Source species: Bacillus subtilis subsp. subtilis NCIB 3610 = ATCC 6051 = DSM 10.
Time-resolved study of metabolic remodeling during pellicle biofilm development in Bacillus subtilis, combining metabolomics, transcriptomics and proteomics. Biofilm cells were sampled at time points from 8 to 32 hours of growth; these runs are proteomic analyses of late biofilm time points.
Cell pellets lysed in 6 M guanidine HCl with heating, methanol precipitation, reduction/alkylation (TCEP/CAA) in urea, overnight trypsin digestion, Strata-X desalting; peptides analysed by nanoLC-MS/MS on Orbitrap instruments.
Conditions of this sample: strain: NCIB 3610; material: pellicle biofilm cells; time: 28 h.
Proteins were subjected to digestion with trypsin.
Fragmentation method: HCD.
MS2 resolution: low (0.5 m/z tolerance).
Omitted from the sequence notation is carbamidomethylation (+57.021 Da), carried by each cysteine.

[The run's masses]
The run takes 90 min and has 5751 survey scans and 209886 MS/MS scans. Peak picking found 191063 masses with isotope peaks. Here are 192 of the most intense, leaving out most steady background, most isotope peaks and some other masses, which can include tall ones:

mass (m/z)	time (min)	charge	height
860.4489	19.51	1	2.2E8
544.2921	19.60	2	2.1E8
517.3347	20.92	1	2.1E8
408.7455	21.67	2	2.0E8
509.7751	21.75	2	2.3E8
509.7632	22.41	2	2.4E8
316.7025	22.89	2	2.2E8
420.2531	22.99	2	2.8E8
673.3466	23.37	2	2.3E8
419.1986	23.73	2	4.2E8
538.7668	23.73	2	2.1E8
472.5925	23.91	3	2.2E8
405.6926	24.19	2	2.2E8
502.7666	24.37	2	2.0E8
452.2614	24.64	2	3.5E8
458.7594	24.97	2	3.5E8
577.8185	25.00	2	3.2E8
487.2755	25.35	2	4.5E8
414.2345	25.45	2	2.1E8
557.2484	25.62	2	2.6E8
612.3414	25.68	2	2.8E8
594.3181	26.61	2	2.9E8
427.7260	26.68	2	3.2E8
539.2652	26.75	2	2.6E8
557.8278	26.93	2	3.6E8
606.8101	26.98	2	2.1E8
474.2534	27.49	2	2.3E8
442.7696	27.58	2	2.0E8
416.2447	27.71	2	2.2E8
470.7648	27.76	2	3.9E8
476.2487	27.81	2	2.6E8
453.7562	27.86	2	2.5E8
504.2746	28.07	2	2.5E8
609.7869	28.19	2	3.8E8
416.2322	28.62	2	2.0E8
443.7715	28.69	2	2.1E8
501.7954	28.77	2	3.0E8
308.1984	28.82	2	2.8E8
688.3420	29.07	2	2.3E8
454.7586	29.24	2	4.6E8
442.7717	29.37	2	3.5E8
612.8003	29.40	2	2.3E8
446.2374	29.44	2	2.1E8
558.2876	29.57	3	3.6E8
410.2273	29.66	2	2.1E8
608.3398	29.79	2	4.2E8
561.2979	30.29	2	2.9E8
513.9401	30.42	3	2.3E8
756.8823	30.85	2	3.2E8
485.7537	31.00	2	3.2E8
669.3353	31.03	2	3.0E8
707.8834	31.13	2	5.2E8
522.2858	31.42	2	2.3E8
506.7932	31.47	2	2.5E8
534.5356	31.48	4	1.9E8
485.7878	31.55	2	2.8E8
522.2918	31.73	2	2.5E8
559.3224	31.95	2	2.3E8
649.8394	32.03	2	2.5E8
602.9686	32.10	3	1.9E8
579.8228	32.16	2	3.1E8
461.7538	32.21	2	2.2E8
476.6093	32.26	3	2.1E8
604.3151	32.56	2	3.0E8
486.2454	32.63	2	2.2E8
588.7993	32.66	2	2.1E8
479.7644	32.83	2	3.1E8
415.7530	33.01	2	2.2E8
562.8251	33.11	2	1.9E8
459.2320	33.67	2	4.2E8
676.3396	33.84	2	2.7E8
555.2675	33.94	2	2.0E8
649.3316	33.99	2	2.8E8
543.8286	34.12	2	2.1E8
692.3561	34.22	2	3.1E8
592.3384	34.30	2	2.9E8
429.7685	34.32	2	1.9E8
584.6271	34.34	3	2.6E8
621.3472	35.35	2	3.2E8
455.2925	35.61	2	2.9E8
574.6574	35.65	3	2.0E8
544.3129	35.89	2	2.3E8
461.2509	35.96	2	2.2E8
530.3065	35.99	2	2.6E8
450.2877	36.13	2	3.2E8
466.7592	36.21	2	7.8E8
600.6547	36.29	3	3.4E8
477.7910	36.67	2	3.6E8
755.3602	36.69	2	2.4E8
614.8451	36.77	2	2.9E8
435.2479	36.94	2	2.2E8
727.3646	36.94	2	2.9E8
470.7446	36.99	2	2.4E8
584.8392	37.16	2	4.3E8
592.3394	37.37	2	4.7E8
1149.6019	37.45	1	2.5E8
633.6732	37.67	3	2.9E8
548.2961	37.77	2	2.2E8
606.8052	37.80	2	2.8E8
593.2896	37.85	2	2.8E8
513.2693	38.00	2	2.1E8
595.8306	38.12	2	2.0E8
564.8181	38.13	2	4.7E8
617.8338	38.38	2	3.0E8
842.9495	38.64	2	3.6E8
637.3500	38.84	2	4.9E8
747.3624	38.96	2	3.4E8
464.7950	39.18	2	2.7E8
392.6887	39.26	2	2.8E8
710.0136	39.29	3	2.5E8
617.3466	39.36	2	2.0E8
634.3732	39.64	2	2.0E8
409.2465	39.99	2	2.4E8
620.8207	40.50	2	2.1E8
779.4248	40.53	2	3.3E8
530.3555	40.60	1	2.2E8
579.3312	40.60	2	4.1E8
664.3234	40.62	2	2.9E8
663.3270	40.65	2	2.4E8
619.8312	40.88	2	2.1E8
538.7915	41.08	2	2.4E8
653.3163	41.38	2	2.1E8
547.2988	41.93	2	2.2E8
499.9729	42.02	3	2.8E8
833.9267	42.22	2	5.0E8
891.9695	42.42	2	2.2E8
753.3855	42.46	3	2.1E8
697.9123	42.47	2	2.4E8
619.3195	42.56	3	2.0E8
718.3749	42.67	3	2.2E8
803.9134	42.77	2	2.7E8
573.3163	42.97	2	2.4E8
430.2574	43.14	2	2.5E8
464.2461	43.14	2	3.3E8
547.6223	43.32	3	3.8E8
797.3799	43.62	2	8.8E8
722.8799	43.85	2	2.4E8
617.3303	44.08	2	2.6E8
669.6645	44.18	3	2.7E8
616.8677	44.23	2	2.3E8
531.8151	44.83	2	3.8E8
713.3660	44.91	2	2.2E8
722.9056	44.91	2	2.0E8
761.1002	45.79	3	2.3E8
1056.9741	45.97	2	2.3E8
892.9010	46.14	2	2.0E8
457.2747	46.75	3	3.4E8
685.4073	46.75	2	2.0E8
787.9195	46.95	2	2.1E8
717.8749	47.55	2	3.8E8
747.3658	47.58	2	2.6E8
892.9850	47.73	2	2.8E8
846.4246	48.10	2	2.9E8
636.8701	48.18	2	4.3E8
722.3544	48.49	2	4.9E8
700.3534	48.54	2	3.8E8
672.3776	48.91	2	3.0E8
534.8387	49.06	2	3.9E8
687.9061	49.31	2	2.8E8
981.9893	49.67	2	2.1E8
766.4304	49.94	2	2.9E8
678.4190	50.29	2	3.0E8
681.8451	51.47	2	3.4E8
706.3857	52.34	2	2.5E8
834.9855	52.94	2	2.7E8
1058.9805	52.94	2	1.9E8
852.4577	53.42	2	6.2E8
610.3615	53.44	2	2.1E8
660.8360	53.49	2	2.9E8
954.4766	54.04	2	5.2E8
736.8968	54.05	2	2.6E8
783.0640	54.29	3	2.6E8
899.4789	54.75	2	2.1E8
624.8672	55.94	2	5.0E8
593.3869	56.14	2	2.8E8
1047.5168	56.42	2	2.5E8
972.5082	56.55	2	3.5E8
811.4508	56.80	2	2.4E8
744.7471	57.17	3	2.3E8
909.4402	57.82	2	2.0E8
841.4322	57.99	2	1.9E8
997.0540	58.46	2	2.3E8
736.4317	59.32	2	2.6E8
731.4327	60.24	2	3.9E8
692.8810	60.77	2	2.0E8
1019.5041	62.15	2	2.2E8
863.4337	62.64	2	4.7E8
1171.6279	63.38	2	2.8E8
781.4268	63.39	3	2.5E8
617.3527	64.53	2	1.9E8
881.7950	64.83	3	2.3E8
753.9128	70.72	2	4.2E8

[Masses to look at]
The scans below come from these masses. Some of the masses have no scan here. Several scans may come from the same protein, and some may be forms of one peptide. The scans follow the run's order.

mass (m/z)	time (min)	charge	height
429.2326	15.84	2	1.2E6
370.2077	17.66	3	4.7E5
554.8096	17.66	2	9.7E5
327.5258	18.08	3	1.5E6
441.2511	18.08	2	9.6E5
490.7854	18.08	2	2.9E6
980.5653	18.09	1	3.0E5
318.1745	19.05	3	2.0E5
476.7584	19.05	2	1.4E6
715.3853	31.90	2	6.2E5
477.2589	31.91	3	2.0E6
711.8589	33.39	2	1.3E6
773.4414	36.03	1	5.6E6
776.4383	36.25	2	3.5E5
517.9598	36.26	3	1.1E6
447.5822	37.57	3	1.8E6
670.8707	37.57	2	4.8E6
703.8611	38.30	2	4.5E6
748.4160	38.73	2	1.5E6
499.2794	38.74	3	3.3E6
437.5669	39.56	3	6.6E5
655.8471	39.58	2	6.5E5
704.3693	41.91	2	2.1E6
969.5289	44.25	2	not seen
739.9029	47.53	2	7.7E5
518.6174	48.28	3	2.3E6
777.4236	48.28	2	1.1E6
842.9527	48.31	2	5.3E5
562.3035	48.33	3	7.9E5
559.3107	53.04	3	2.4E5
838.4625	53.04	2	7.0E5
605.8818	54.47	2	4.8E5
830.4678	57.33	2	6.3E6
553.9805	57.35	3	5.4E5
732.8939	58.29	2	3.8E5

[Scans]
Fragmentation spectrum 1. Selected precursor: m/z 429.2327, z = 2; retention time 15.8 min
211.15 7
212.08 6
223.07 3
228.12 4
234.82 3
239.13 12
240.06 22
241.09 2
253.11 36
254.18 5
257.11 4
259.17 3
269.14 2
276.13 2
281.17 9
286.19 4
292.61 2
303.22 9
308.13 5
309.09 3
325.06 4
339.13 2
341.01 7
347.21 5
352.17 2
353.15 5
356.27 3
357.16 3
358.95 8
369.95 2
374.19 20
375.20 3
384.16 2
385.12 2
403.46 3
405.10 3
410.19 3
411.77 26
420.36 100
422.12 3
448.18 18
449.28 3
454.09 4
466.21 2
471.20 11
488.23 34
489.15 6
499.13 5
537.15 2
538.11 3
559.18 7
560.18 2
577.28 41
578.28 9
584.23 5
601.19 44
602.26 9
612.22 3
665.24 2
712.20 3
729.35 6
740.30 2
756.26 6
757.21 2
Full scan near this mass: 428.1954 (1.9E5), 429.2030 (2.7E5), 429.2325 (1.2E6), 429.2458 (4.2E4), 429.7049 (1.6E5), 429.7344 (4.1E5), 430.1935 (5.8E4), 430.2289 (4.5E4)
Peak annotations:
- 303.22: y2
- 374.19: y3
- 488.23: y4
- 601.19: y5
- 729.35: y6
- 257.11: b2
- 471.20: y4-NH3
- 239.13: b2-H2O
- 240.06: b2-NH3
- 352.17: b3-H2O
- 353.15: b3-NH3
- 466.21: b4-H2O
- 665.24: b6-H2O
- 420.36: parent-H2O++
- 375.20: y3 isotope
- 489.15: y4 isotope
- 602.26: y5 isotope
Top candidate: QQLNAQR
Match confidence: secure, 99%
Source protein: RsbT co-antagonist protein RsbRB (rsbRB, O34860)

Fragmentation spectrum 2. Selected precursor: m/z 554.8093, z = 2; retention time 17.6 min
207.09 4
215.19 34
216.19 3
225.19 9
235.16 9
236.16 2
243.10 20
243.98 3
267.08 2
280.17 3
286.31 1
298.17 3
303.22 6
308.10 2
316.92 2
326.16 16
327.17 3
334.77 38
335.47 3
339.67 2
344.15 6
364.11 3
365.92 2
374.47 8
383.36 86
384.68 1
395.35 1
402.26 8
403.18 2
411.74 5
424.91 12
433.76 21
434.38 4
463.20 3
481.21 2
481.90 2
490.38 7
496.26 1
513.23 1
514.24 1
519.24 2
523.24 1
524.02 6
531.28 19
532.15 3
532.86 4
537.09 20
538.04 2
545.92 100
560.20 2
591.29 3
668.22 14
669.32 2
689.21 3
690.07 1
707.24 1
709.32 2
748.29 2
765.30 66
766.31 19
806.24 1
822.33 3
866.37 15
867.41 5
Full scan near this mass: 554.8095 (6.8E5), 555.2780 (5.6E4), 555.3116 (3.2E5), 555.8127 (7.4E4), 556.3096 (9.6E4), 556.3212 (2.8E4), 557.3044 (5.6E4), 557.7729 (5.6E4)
Peak annotations:
- 303.22: y2
- 402.26: y3
- 531.28: y4
- 668.22: y5
- 334.77: y5++
- 765.30: y6
- 383.36: y6++
- 866.37: y7
- 433.76: y7++
- 490.38: y8++
- 243.10: b2
- 344.15: b3
- 748.29: y6-NH3
- 424.91: y7-H2O++
- 225.19: b2-H2O
- 326.16: b3-H2O
- 689.21: b6-H2O
- 215.19: a2
- 545.92: parent-H2O++
- 403.18: y3 isotope
- 532.15: y4 isotope
- 669.32: y5 isotope
- 690.07: b6-H2O isotope
- 766.31: y6 isotope
- 867.41: y7 isotope
Top candidate: ELTPHEVKR
Match confidence: secure, 99%
Source protein: Ribosomal large subunit pseudouridine synthase B (rluB, P35159)

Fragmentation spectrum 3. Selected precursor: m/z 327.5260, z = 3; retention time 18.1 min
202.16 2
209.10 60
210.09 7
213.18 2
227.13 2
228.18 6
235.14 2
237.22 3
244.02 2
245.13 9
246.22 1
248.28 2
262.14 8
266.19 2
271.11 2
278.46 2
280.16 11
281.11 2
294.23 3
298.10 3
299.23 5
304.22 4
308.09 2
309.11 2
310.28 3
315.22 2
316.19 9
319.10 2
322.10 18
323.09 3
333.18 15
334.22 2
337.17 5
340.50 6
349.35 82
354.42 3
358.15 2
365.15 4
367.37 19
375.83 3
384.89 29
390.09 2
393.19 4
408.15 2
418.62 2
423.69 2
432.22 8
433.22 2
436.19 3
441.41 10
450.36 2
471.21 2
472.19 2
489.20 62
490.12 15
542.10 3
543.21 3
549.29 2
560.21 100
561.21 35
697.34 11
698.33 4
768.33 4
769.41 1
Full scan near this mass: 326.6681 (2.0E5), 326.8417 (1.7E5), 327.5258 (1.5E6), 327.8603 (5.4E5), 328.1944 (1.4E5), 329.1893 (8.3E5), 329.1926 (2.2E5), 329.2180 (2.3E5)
Peak annotations:
- 262.14: y2
- 333.18: y3
- 432.22: y4
- 489.20: y5
- 560.21: y6
- 697.34: y7
- 349.35: y7++
- 768.33: y8
- 384.89: y8++
- 441.41: y9++
- 213.18: b2
- 549.29: b6
- 472.19: y5-NH3
- 245.13: y5++ or y2-NH3
- 433.22: y4 isotope
- 490.12: y5 isotope
- 561.21: y6 isotope
- 698.33: y7 isotope
- 769.41: y8 isotope
Top candidate: VIAHAGVASR
Match confidence: secure, 99%
Source protein: Ribosomal large subunit pseudouridine synthase B (rluB, P35159)

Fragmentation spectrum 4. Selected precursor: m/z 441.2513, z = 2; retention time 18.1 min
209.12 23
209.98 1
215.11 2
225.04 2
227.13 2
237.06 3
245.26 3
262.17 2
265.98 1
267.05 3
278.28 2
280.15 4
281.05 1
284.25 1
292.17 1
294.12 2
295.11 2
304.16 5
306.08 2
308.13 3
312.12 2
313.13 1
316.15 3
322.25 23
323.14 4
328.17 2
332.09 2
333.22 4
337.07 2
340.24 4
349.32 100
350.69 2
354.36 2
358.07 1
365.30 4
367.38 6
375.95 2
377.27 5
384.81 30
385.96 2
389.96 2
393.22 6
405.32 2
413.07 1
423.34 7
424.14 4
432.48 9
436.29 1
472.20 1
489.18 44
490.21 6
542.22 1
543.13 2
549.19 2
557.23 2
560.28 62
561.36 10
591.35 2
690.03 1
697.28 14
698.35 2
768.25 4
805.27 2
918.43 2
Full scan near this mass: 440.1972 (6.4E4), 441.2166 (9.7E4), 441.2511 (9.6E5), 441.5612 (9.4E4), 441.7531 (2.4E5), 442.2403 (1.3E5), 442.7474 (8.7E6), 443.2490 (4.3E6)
Relative to scan 3, this peptide measures about 99.07 Da lighter. The two peak together, so the shorter may have broken off the longer in the ion source. Recurring here: scan 3's y2, y3, y5, y6, y7, y7++, y8 and y8++.
Peak annotations:
- 262.17: y2
- 333.22: y3
- 489.18: y5
- 560.28: y6
- 697.28: y7
- 349.32: y7++
- 768.25: y8
- 384.81: y8++
- 322.25: b3
- 393.22: b4
- 316.15: y3-NH3
- 304.16: b3-H2O
- 294.12: a3
- 365.30: a4
- 490.21: y5 isotope
- 561.36: y6 isotope
- 698.35: y7 isotope
Top candidate: IAHAGVASR
Match confidence: secure, 99%
Source protein: Ribosomal large subunit pseudouridine synthase B (rluB, P35159)

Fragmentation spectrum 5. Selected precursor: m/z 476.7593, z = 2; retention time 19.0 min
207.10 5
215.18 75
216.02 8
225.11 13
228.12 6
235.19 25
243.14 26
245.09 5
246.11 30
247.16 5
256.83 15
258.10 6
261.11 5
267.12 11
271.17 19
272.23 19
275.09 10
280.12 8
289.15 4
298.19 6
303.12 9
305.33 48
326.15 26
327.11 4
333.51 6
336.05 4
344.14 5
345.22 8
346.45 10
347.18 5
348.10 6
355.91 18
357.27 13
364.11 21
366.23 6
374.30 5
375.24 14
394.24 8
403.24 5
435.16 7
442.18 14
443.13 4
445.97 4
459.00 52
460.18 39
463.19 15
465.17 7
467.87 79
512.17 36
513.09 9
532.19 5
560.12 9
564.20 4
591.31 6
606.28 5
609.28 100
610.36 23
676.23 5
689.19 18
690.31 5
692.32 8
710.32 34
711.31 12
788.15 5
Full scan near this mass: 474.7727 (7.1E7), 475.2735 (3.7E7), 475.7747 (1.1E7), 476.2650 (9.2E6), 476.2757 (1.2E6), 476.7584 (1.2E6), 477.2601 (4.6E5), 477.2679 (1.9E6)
Relative to scan 2, the neutral mass is about 156.10 Da lighter. Shared peaks include scan 2's b2 and b3. Shifted by that mass, divided by the ion's charge: scan 2's y3 to 246.11 (y2 here), y4 to 375.24 (y3 here), y5 to 512.17 (y4 here), y5++ to 256.83 (y4++ here), y6 to 609.28 (y5 here).
Peak annotations:
- 246.11: y2
- 375.24: y3
- 512.17: y4
- 256.83: y4++
- 609.28: y5
- 305.33: y5++
- 710.32: y6
- 355.91: y6++
- 243.14: b2
- 344.14: b3
- 228.12: y2-H2O
- 591.31: y5-H2O
- 692.32: y6-H2O
- 225.11: b2-H2O
- 326.15: b3-H2O
- 689.19: b6-H2O
- 215.18: a2
- 467.87: parent-H2O++
- 513.09: y4 isotope
- 610.36: y5 isotope
- 690.31: b6-H2O isotope
- 711.31: y6 isotope
Top candidate: ELTPHEVK
Match confidence: secure, 99%
Source protein: Ribosomal large subunit pseudouridine synthase B (rluB, P35159)

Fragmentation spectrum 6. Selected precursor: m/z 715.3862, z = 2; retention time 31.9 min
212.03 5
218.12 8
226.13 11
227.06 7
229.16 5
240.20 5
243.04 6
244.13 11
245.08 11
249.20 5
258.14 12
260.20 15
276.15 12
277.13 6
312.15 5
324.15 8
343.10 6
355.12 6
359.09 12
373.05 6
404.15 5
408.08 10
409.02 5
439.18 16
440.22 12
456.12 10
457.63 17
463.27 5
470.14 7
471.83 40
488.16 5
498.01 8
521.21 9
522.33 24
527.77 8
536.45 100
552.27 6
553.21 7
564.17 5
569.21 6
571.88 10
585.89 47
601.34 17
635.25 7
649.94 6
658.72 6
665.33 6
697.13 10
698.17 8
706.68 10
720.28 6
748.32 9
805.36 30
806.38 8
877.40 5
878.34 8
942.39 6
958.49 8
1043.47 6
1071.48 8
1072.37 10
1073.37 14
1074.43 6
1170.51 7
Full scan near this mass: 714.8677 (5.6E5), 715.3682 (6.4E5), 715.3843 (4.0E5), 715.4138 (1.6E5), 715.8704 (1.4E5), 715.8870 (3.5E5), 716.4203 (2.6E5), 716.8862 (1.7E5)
Peak annotations:
- 359.09: y3
- 488.16: y4
- 571.88: y10++
- 564.17: b4
- 635.25: b5
- 748.32: b6
- 805.36: b7
- 942.39: b8
- 471.83: b8++
- 1071.48: b9
- 536.45: b9++
- 1170.51: b10
- 585.89: b10++
- 243.04: y2-NH3
- 665.33: y6-NH3
- 720.28: a6
- 1043.47: a9
- 260.20: y2 or a2
- 706.68: parent-H2O++
- 806.38: b7 isotope
Top candidate: RMFEAIGHEVIK
Match confidence: secure, 99%
Source protein: Ribosomal large subunit pseudouridine synthase B (rluB, P35159)

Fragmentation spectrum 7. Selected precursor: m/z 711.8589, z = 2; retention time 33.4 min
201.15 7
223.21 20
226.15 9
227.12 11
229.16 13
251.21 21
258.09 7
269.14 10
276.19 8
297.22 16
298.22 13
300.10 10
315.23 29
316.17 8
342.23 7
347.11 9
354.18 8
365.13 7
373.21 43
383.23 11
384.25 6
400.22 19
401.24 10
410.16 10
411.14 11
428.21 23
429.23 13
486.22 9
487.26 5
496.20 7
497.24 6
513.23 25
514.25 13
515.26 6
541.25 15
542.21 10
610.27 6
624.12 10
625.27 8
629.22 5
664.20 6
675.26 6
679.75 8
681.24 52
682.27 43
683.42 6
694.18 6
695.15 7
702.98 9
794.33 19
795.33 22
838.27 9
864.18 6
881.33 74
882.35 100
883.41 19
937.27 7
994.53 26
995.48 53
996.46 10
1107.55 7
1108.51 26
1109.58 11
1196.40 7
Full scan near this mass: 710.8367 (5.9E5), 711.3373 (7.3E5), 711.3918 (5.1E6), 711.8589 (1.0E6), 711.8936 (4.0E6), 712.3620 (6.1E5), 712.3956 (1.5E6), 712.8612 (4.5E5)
Peak annotations:
- 276.19: y2
- 373.21: y3
- 486.22: y4
- 251.21: b2
- 365.13: b3
- 675.26: b5
- 838.27: b6
- 937.27: b7
- 258.09: y2-H2O
- 347.11: b3-H2O
- 223.21: a2
- 702.98: parent-H2O++
Top candidate: HLNYM[Oxidation]YVLPEK
Match confidence: probable, 90%
Source protein: RsbT co-antagonist protein RsbRB (rsbRB, O34860)

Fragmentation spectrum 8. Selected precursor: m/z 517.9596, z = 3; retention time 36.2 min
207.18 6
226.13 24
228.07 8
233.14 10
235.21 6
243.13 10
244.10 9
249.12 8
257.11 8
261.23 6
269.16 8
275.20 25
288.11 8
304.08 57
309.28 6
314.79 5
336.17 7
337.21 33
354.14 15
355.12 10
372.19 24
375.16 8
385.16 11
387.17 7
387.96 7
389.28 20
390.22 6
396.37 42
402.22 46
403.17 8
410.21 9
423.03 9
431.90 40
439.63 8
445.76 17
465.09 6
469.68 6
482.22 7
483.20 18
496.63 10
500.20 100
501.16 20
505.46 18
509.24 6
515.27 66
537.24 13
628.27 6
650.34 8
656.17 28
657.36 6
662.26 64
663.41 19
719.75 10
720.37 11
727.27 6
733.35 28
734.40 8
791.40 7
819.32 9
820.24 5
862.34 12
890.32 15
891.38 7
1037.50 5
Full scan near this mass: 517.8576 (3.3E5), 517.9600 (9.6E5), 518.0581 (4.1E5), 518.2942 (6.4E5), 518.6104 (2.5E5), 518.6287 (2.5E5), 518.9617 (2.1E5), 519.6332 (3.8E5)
Peak annotations:
- 288.11: y2
- 402.22: y3
- 515.27: y4
- 662.26: y5
- 733.35: y6
- 720.37: y11++
- 819.32: b6
- 410.21: b6++
- 890.32: b7
- 445.76: b7++
- 1037.50: b8
- 385.16: y3-NH3
- 509.24: b4-H2O
- 628.27: a5
- 656.17: b5 or y10++
- 403.17: y3 isotope
- 663.41: y5 isotope
- 734.40: y6 isotope
- 820.24: b6 isotope
- 891.38: b7 isotope
Top candidate: LKREEYAFLNLR
Match confidence: secure, 99%
Source protein: Ribosomal large subunit pseudouridine synthase B (rluB, P35159)

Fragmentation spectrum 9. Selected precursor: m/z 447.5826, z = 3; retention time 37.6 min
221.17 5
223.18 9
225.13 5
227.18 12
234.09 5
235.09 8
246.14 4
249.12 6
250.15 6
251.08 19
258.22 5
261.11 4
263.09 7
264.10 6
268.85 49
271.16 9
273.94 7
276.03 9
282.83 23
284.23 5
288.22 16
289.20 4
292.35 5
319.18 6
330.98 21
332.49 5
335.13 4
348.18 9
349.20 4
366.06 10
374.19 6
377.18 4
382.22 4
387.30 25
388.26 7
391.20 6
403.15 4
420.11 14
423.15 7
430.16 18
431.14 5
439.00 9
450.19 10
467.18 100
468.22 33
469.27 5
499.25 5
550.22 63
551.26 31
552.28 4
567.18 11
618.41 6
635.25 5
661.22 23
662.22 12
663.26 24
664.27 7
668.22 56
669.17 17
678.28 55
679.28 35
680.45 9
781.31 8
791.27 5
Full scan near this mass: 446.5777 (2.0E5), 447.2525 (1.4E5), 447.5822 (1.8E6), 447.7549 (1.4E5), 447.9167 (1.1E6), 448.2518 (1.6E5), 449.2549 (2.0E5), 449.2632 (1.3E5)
Peak annotations:
- 288.22: y2
- 550.22: y4
- 678.28: y5
- 251.08: b2
- 366.06: b3
- 467.18: b4
- 282.83: b5++
- 663.26: b6
- 791.27: b7
- 271.16: y2-NH3
- 348.18: b3-H2O
- 223.18: a2
- 387.30: y3 or b7-H2O++
- 468.22: b4 isotope
- 664.27: b6 isotope
Top candidate: HLDTPVQYVIR
Match confidence: secure, 99%
Source protein: RsbT co-antagonist protein RsbRB (rsbRB, O34860)

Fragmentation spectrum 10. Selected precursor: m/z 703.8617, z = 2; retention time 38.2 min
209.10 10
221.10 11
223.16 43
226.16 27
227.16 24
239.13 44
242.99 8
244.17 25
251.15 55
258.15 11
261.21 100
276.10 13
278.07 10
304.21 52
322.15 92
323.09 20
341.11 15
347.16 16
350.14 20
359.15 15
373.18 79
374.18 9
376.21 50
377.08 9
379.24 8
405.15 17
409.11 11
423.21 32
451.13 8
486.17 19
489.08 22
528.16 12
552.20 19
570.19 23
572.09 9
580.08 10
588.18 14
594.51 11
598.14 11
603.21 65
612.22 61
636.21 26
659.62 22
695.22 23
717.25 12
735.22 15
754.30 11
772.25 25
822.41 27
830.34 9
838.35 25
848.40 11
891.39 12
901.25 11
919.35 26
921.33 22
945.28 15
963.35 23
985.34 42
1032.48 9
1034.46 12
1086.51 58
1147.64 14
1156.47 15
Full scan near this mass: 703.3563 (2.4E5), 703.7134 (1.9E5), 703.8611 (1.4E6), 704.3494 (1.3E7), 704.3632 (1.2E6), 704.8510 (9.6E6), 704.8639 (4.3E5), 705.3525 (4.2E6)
Relative to scan 7, the neutral mass is about 15.99 Da lighter. Recurring here: that scan's b2, y2, y3 and y4. Shifted by that mass: scan 7's b6 to 822.41, b7 to 921.33.
Peak annotations:
- 276.10: y2
- 373.18: y3
- 486.17: y4
- 1156.47: y9
- 251.15: b2
- 528.16: b4
- 822.41: b6
- 921.33: b7
- 1034.46: b8
- 258.15: y2-H2O
- 347.16: b3-H2O
- 223.16: a2
- 374.18: y3 isotope
Top candidate: HLNYMYVLPEK
Match confidence: secure, 99%
Source protein: RsbT co-antagonist protein RsbRB (rsbRB, O34860)

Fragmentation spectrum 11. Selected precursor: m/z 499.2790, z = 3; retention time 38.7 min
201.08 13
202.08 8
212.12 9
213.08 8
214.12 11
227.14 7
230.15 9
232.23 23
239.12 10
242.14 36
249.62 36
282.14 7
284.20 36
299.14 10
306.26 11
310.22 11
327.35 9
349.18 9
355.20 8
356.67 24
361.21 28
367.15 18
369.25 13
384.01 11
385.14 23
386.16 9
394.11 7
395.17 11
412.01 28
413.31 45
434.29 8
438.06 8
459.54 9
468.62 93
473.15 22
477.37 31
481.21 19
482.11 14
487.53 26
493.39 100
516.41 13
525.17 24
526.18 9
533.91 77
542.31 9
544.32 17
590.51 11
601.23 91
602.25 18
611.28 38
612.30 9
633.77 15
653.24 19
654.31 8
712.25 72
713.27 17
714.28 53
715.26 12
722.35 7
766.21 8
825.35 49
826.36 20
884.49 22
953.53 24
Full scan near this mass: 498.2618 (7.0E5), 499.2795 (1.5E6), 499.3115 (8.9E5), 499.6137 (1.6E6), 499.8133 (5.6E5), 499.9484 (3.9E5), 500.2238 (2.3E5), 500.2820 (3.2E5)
Peak annotations:
- 232.23: y2
- 361.21: y3
- 249.62: y4++
- 611.28: y5
- 306.26: y5++
- 712.25: y6
- 356.67: y6++
- 825.35: y7
- 413.31: y7++
- 953.53: y8
- 477.37: y8++
- 533.91: y9++
- 590.51: y10++
- 394.11: y10+++
- 633.77: y11++
- 230.15: b2
- 214.12: y2-H2O
- 481.21: y4-NH3
- 212.12: b2-H2O
- 299.14: b3-H2O
- 327.35: b6-H2O++
- 434.29: b8-H2O++
- 493.39: parent-H2O+++
- 612.30: y5 isotope
- 713.27: y6 isotope
- 826.36: y7 isotope
Top candidate: QTSIIQLTIHEGR
Match confidence: secure, 99%
Source protein: Ribosomal large subunit pseudouridine synthase B (rluB, P35159)

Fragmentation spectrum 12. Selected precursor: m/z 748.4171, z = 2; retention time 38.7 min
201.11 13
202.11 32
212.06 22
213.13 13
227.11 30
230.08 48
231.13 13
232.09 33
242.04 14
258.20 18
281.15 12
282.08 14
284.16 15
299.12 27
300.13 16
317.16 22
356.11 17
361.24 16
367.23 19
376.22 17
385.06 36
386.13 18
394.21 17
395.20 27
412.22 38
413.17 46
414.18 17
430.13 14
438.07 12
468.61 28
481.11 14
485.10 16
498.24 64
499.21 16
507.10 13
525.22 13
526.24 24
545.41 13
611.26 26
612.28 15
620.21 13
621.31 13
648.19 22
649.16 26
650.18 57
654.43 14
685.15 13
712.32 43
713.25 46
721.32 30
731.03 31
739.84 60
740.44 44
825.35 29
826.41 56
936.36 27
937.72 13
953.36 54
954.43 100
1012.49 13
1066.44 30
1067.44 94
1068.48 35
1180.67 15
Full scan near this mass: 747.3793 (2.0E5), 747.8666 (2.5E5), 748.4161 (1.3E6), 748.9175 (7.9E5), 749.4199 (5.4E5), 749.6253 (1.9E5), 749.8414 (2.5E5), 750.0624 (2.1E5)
Same neutral mass as scan 11, in a different charge state and at about the same time. Shared peaks include scan 11's b2, y2, y3, y5, y6, y7 and y8.
Peak annotations:
- 232.09: y2
- 361.24: y3
- 498.24: y4
- 611.26: y5
- 712.32: y6
- 825.35: y7
- 953.36: y8
- 1066.44: y9
- 230.08: b2
- 317.16: b3
- 430.13: b4
- 212.06: b2-H2O
- 299.12: b3-H2O
- 412.22: b4-H2O
- 525.22: b5-H2O
- 526.24: b5-NH3
- 202.11: a2
- 413.17: b4-NH3 or y7++
- 739.84: parent-H2O++
- 499.21: y4 isotope
Top candidate: QTSIIQLTIHEGR
Match confidence: secure, 99%
Source protein: Ribosomal large subunit pseudouridine synthase B (rluB, P35159)

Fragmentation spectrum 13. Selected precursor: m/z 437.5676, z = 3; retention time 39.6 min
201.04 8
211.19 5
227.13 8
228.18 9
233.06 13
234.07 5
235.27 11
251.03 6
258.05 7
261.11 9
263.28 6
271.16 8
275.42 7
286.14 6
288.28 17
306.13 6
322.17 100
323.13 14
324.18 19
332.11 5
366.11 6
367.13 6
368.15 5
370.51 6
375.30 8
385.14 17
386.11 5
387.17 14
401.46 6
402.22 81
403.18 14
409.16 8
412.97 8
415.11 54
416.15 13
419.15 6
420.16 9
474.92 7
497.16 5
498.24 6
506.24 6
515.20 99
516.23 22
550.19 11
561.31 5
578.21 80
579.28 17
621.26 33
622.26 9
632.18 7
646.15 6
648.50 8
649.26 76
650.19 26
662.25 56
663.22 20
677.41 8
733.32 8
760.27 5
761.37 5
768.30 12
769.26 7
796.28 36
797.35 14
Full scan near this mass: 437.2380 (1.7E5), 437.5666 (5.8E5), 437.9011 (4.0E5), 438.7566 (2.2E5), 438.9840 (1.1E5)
Compared with scan 8, the neutral mass is about 241.18 Da lighter. Recurring here: that scan's y2, y3, y4, y5 and y6. Shifted by that mass: scan 8's b6 to 578.21 (b4 here), b7 to 649.26 (b5 here), b8 to 796.28 (b6 here).
Peak annotations:
- 288.28: y2
- 402.22: y3
- 515.20: y4
- 662.25: y5
- 733.32: y6
- 286.14: b2
- 415.11: b3
- 578.21: b4
- 649.26: b5
- 796.28: b6
- 271.16: y2-NH3
- 385.14: y3-NH3
- 498.24: y4-NH3
- 632.18: b5-NH3
- 387.17: a3
- 550.19: a4
- 386.11: y3-NH3 isotope
- 403.18: y3 isotope
- 416.15: b3 isotope
- 516.23: y4 isotope
- 579.28: b4 isotope
- 650.19: b5 isotope
- 663.22: y5 isotope
- 797.35: b6 isotope
Top candidate: REEYAFLNLR
Match confidence: secure, 99%
Source protein: Ribosomal large subunit pseudouridine synthase B (rluB, P35159)

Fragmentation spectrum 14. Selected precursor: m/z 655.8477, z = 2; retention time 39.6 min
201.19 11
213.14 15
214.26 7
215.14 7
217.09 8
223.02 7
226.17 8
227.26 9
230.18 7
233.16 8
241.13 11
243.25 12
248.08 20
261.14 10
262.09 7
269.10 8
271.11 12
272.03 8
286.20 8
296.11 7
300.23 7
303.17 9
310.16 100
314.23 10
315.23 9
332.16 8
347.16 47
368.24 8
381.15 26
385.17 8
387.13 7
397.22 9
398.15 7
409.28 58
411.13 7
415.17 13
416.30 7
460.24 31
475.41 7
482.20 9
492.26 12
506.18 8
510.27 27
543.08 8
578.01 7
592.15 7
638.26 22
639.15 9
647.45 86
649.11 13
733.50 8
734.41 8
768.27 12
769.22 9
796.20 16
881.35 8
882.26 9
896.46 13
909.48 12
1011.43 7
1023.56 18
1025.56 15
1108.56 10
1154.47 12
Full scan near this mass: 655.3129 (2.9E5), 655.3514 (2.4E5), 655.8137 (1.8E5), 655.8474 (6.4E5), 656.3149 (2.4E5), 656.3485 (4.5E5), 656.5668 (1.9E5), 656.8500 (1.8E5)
Same neutral mass as scan 13, at another charge and at about the same time. Shared peaks include that scan's b2, b3, b5, b6 and y6.
Peak annotations:
- 733.50: y6
- 896.46: y7
- 1025.56: y8
- 1154.47: y9
- 286.20: b2
- 415.17: b3
- 649.11: b5
- 796.20: b6
- 909.48: b7
- 1023.56: b8
- 271.11: y2-NH3
- 385.17: y3-NH3
- 269.10: b2-NH3
- 397.22: b3-H2O
- 387.13: a3
Top candidate: REEYAFLNLR
Match confidence: secure, 99%
Source protein: Ribosomal large subunit pseudouridine synthase B (rluB, P35159)

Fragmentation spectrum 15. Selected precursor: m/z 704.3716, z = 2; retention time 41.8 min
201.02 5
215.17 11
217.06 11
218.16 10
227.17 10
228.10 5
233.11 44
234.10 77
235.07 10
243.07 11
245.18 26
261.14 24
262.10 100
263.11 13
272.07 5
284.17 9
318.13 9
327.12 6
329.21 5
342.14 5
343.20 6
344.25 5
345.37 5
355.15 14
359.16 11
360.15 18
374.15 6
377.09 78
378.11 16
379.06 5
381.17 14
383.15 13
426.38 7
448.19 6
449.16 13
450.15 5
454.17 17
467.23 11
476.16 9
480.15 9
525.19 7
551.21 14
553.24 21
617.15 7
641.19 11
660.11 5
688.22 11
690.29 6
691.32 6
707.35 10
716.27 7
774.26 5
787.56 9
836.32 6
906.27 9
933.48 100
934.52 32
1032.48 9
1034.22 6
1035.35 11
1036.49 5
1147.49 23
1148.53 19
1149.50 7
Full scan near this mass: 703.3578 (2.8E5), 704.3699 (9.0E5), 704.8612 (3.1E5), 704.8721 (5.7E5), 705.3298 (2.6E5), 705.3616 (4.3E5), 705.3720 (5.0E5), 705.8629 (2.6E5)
Peak annotations:
- 449.16: y4
- 1147.49: y10
- 261.14: b2
- 374.15: b3
- 617.15: b5
- 201.02: y2-NH3
- 360.15: y3-H2O
- 774.26: y7-NH3
- 243.07: b2-H2O
- 233.11: a2
- 450.15: y4 isotope
- 1148.53: y10 isotope
Top candidate: FILENTLQACAK
Match confidence: probable, 90%
Source protein: RsbT co-antagonist protein RsbRB (rsbRB, O34860)

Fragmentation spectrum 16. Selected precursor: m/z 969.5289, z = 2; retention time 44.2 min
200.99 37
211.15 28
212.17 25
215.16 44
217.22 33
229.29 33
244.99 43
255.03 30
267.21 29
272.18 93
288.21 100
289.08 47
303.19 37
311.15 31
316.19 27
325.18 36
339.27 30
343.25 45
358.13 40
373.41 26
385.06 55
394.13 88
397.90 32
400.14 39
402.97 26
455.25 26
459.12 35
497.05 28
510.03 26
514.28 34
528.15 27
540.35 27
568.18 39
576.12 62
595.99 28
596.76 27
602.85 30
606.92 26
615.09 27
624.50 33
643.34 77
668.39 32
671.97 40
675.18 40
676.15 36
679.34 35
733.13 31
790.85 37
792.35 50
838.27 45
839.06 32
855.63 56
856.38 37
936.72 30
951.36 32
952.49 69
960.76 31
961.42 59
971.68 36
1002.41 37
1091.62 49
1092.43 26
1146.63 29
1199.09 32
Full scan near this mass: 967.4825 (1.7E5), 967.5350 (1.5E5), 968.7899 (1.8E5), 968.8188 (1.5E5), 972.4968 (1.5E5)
Peak annotations:
- 272.18: y2
- 400.14: y3
- 936.72: y7
- 855.63: y13++
- 385.06: b3
- 514.28: b4
- 643.34: b5
- 1002.41: b8
- 211.15: b2-H2O
- 497.05: b4-NH3
- 200.99: a2
- 615.09: a5
- 960.76: parent-H2O++
Top candidate: VEREEPVYFLLYKPR
Match confidence: secure, 99%
Source protein: Ribosomal large subunit pseudouridine synthase B (rluB, P35159)

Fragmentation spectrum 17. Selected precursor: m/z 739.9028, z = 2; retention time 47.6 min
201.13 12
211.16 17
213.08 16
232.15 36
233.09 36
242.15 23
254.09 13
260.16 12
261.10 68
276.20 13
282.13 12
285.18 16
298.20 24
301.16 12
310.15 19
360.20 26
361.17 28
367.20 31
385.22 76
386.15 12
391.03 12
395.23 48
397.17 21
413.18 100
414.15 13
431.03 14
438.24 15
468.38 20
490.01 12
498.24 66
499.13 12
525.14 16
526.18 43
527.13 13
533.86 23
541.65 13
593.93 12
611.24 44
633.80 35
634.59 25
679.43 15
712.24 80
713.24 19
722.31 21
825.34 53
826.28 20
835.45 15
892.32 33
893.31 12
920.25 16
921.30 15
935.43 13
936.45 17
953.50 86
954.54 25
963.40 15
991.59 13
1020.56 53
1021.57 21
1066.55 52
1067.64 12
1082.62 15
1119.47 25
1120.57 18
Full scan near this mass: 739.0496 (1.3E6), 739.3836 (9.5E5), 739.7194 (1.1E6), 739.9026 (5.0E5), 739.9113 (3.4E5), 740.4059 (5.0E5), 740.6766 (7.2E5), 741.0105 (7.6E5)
Against scan 11, the neutral mass is about 17.02 Da lighter. The peaks in common include scan 11's y2, y3, y5, y6, y7, y8, y9++ and y11++. Shifted by that mass: that scan's b2 to 213.08.
Peak annotations:
- 232.15: y2
- 361.17: y3
- 498.24: y4
- 611.24: y5
- 712.24: y6
- 825.34: y7
- 953.50: y8
- 1066.55: y9
- 533.86: y9++
- 633.80: y11++
- 213.08: b2
- 413.18: b4
- 526.18: b5
- 935.43: y8-H2O
- 936.45: y8-NH3
- 282.13: b3-H2O
- 395.23: b4-H2O
- 385.22: a4
- 414.15: b4 isotope
- 499.13: y4 isotope
- 527.13: b5 isotope
- 713.24: y6 isotope
- 826.28: y7 isotope
- 954.54: y8 isotope
- 1067.64: y9 isotope
Top candidate: [Gln->pyro-Glu]-QTSIIQLTIHEGR
Match confidence: secure, 99%
Source protein: Ribosomal large subunit pseudouridine synthase B (rluB, P35159)

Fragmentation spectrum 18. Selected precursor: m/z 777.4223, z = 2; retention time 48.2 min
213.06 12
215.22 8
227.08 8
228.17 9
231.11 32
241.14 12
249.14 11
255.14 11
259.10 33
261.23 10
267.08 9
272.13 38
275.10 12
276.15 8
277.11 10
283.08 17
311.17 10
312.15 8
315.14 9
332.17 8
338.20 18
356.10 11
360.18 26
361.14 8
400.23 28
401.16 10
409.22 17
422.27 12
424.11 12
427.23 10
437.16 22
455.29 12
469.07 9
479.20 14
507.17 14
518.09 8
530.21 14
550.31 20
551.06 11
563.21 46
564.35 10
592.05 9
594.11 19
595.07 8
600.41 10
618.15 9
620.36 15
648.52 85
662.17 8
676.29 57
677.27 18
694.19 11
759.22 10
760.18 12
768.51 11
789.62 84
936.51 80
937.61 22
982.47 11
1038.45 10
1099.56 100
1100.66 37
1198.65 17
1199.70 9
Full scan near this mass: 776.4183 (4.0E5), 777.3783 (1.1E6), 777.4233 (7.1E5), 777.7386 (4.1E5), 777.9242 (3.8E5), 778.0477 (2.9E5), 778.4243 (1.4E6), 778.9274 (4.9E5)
Relative to scan 16, this peptide measures about 384.21 Da lighter. Shared peaks include scan 16's y2, y3 and y7. Shifted by that mass: scan 16's b5 to 259.10 (b2 here), b8 to 618.15 (b5 here).
Peak annotations:
- 272.13: y2
- 400.23: y3
- 563.21: y4
- 676.29: y5
- 789.62: y6
- 936.51: y7
- 1099.56: y8
- 550.31: y8++
- 1198.65: y9
- 648.52: y10++
- 259.10: b2
- 356.10: b3
- 455.29: b4
- 618.15: b5
- 255.14: y2-NH3
- 241.14: b2-H2O
- 437.16: b4-H2O
- 231.11: a2
- 427.23: a4
- 768.51: parent-H2O++
- 401.16: y3 isotope
- 564.35: y4 isotope
- 677.27: y5 isotope
- 937.61: y7 isotope
- 1100.66: y8 isotope
- 1199.70: y9 isotope
Top candidate: EEPVYFLLYKPR
Match confidence: secure, 99%
Source protein: Ribosomal large subunit pseudouridine synthase B (rluB, P35159)

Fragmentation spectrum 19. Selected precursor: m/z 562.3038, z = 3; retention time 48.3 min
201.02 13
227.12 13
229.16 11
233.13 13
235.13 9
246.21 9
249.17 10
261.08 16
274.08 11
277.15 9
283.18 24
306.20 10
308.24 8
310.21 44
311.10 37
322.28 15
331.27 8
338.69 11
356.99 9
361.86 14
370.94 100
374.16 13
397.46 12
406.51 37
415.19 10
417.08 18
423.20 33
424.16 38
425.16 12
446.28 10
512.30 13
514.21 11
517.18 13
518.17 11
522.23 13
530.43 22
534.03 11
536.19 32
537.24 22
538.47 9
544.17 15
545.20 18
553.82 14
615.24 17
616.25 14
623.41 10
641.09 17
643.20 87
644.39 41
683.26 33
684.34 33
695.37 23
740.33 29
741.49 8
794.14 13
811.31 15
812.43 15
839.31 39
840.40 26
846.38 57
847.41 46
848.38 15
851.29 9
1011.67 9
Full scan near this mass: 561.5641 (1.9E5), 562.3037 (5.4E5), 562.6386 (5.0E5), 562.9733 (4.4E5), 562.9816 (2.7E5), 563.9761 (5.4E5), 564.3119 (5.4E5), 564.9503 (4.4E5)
Relative to scan 16, this peptide measures about 253.15 Da lighter. The peaks in common include scan 16's b4 and b5. Moved by the same mass: that scan's y7 to 683.26 (y5 here).
Peak annotations:
- 310.21: y2
- 423.20: y3
- 536.19: y4
- 683.26: y5
- 846.38: y6
- 424.16: y6++
- 522.23: y8++
- 229.16: b2
- 514.21: b4
- 643.20: b5
- 322.28: b5++
- 740.33: b6
- 370.94: b6++
- 839.31: b7
- 201.02: a2
- 615.24: a5
- 644.39: b5 isotope
- 741.49: b6 isotope
- 840.40: b7 isotope
Top candidate: VEREEPVYFLLYK
Match confidence: secure, 99%
Source protein: Ribosomal large subunit pseudouridine synthase B (rluB, P35159)

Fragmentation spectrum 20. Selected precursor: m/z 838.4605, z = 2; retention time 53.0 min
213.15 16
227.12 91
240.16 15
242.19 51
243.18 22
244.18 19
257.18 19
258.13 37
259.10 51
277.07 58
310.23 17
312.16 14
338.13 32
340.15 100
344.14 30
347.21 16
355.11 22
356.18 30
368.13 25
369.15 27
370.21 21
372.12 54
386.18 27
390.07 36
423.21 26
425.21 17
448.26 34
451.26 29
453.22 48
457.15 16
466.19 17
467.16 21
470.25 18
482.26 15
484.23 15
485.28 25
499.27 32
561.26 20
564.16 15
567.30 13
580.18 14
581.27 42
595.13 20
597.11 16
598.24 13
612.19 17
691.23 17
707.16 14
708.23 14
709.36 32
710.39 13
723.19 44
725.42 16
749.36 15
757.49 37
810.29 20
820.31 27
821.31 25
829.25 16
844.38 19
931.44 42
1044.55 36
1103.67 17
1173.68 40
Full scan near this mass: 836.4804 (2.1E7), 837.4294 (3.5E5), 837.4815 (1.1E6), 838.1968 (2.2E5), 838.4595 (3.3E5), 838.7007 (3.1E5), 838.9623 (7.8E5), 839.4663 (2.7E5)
Peak annotations:
- 347.21: y3
- 448.26: y4
- 561.26: y5
- 757.49: y7
- 844.38: y8
- 931.44: y9
- 1044.55: y10
- 1173.68: y11
- 277.07: b2
- 390.07: b3
- 259.10: b2-H2O
- 372.12: b3-H2O
- 485.28: b4-H2O
Top candidate: EM[Oxidation]ILELSSPVITLSK
Match confidence: secure, 99%
Source protein: RsbT co-antagonist protein RsbRB (rsbRB, O34860)

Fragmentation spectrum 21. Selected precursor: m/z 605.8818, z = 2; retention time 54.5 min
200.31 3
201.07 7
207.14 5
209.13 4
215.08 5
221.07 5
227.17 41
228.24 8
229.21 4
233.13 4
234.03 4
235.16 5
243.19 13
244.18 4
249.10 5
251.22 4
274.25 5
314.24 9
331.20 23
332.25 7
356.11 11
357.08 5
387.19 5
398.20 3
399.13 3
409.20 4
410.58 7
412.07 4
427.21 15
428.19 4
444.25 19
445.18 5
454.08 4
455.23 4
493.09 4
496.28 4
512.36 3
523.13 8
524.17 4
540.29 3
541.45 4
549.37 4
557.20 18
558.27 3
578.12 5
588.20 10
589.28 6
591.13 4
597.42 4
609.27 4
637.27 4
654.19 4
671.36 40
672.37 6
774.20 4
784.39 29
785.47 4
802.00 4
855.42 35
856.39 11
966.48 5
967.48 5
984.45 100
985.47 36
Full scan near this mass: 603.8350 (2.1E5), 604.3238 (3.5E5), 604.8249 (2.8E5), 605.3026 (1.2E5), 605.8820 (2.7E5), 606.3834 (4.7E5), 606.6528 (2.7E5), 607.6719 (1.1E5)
Peak annotations:
- 274.25: y2
- 331.20: y3
- 444.25: y4
- 557.20: y5
- 671.36: y6
- 784.39: y7
- 855.42: y8
- 984.45: y9
- 227.17: b2
- 356.11: b3
- 427.21: b4
- 966.48: y9-H2O
- 967.48: y9-NH3
- 209.13: b2-H2O
- 409.20: b4-H2O
- 637.27: b6-NH3
- 445.18: y4 isotope
- 558.27: y5 isotope
- 672.37: y6 isotope
- 785.47: y7 isotope
- 856.39: y8 isotope
- 985.47: y9 isotope
Top candidate: LIEALNLIGVR
Match confidence: secure, 99%
Source protein: RsbT co-antagonist protein RsbRB (rsbRB, O34860)

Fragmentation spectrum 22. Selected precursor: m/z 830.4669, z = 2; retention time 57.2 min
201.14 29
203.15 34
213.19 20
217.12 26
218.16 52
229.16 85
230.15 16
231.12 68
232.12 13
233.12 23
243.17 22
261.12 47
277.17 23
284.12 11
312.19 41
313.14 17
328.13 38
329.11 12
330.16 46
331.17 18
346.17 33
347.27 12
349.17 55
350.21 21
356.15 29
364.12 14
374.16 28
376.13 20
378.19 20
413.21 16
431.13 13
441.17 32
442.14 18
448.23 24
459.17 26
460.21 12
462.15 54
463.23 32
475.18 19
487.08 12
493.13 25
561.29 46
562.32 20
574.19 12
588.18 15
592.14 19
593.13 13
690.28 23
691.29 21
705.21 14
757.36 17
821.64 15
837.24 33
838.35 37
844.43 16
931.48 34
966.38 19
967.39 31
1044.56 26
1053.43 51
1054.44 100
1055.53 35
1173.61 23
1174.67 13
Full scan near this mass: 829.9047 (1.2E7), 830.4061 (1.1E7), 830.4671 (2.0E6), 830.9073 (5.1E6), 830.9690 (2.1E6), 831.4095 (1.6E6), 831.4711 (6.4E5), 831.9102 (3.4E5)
Relative to scan 20, this peptide measures about 15.99 Da lighter. The peaks in common include that scan's y4, y5, y7, y8, y9, y10 and y11. Shifted by that mass: that scan's b2 to 261.12, b3 to 374.16.
Peak annotations:
- 448.23: y4
- 561.29: y5
- 757.36: y7
- 844.43: y8
- 931.48: y9
- 1044.56: y10
- 1173.61: y11
- 261.12: b2
- 374.16: b3
- 487.08: b4
- 217.12: y2-NH3
- 431.13: y4-NH3
- 243.17: b2-H2O
- 356.15: b3-H2O
- 233.12: a2
- 346.17: a3
- 459.17: a4
- 588.18: a5
- 821.64: parent-H2O++
- 562.32: y5 isotope
- 1174.67: y11 isotope
Top candidate: EMILELSSPVITLSK
Match confidence: secure, 99%
Source protein: RsbT co-antagonist protein RsbRB (rsbRB, O34860)

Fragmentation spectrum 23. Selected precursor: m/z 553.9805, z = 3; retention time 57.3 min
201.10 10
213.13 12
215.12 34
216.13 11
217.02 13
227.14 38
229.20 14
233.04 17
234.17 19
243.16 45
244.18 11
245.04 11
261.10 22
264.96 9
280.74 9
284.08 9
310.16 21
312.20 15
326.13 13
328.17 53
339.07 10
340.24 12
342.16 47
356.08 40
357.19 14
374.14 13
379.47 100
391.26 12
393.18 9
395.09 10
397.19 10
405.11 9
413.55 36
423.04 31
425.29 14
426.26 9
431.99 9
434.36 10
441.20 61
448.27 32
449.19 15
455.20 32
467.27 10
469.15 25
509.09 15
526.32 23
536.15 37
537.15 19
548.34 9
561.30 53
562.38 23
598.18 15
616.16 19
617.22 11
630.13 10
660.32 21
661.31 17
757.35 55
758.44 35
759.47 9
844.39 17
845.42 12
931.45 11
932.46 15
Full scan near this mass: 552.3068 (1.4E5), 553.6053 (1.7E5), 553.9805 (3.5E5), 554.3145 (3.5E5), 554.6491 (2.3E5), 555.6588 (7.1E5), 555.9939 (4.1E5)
The same neutral mass as scan 22, in a different charge state and at about the same time. The peaks in common include that scan's b2, b3, y4, y5, y8 and y9.
Peak annotations:
- 234.17: y2
- 448.27: y4
- 561.30: y5
- 660.32: y6
- 379.47: y7++
- 844.39: y8
- 423.04: y8++
- 931.45: y9
- 261.10: b2
- 374.14: b3
- 616.16: b5
- 217.02: y2-NH3
- 356.08: b3-H2O
- 469.15: b4-H2O
- 233.04: a2
- 757.35: y7 or b14++
- 562.38: y5 isotope
Top candidate: EMILELSSPVITLSK
Match confidence: secure, 99%
Source protein: RsbT co-antagonist protein RsbRB (rsbRB, O34860)

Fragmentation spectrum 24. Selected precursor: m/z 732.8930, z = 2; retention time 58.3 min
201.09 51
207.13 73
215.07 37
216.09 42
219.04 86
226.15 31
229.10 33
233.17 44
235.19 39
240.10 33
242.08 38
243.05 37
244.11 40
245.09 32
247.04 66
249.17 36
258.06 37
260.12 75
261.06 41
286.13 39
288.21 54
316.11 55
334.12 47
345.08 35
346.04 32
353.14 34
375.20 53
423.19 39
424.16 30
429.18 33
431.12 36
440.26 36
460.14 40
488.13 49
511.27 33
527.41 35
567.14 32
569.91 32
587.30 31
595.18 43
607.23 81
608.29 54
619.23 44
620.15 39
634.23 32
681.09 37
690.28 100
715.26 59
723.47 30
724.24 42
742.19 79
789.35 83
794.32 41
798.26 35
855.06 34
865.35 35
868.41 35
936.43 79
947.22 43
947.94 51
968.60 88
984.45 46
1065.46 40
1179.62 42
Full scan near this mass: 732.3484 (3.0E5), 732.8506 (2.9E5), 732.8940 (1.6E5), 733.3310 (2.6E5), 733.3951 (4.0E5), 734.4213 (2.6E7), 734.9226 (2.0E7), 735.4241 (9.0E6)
Peak annotations:
- 260.12: y2
- 375.20: y3
- 488.13: y4
- 619.23: y5
- 690.28: y6
- 789.35: y7
- 936.43: y8
- 1065.46: y9
- 1179.62: y10
- 286.13: b3
- 242.08: y2-H2O
- 258.06: a3
Top candidate: LATNEFVAMLDLK
Match confidence: secure, 99%
Source protein: Purine nucleoside transport protein NupG (nupG, P42312)

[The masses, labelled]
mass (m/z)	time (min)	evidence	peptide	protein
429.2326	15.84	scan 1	QQLNAQR	rsbRB
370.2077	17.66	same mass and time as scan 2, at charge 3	ELTPHEVKR	rluB
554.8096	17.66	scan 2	ELTPHEVKR	rluB
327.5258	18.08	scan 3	VIAHAGVASR	rluB
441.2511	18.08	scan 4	IAHAGVASR	rluB
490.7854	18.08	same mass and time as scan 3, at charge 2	VIAHAGVASR	rluB
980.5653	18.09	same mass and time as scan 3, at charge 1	VIAHAGVASR	rluB
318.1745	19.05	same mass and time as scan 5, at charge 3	ELTPHEVK	rluB
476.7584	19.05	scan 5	ELTPHEVK	rluB
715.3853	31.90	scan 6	RMFEAIGHEVIK	rluB
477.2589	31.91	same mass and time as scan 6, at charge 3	RMFEAIGHEVIK	rluB
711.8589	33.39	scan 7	HLNYM[Oxidation]YVLPEK	rsbRB
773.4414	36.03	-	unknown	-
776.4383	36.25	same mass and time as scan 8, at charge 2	LKREEYAFLNLR	rluB
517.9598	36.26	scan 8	LKREEYAFLNLR	rluB
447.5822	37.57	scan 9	HLDTPVQYVIR	rsbRB
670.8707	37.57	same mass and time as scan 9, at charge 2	HLDTPVQYVIR	rsbRB
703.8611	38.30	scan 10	HLNYMYVLPEK	rsbRB
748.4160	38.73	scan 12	QTSIIQLTIHEGR	rluB
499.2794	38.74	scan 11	QTSIIQLTIHEGR	rluB
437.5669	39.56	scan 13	REEYAFLNLR	rluB
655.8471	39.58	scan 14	REEYAFLNLR	rluB
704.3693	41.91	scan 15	FILENTLQACAK	rsbRB
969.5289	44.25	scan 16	VEREEPVYFLLYKPR	rluB
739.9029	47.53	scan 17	[Gln->pyro-Glu]-QTSIIQLTIHEGR	rluB
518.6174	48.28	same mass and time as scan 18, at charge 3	EEPVYFLLYKPR	rluB
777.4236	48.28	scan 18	EEPVYFLLYKPR	rluB
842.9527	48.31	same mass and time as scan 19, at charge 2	VEREEPVYFLLYK	rluB
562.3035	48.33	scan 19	VEREEPVYFLLYK	rluB
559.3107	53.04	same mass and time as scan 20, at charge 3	EM[Oxidation]ILELSSPVITLSK	rsbRB
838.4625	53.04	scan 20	EM[Oxidation]ILELSSPVITLSK	rsbRB
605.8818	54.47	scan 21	LIEALNLIGVR	rsbRB
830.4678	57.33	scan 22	EMILELSSPVITLSK	rsbRB
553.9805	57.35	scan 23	EMILELSSPVITLSK	rsbRB
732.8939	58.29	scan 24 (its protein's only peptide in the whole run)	LATNEFVAMLDLK	nupG (rests on one peptide)

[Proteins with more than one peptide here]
- Scans 1, 7, 9, 10, 15, 20, 21, 22 and 23: 6 peptides of RsbT co-antagonist protein RsbRB (rsbRB, O34860). These scans cover residues 56-66, 85-95, 152-173, 191-202 and 229-239 of its 277 residues.
- Scans 2, 3, 4, 5, 6, 8, 11, 12, 13, 14, 16, 17, 18 and 19: 11 peptides of Ribosomal large subunit pseudouridine synthase B (rluB, P35159). These scans cover residues 7-16, 55-69, 174-186, 192-215 and 224-232 of its 244 residues.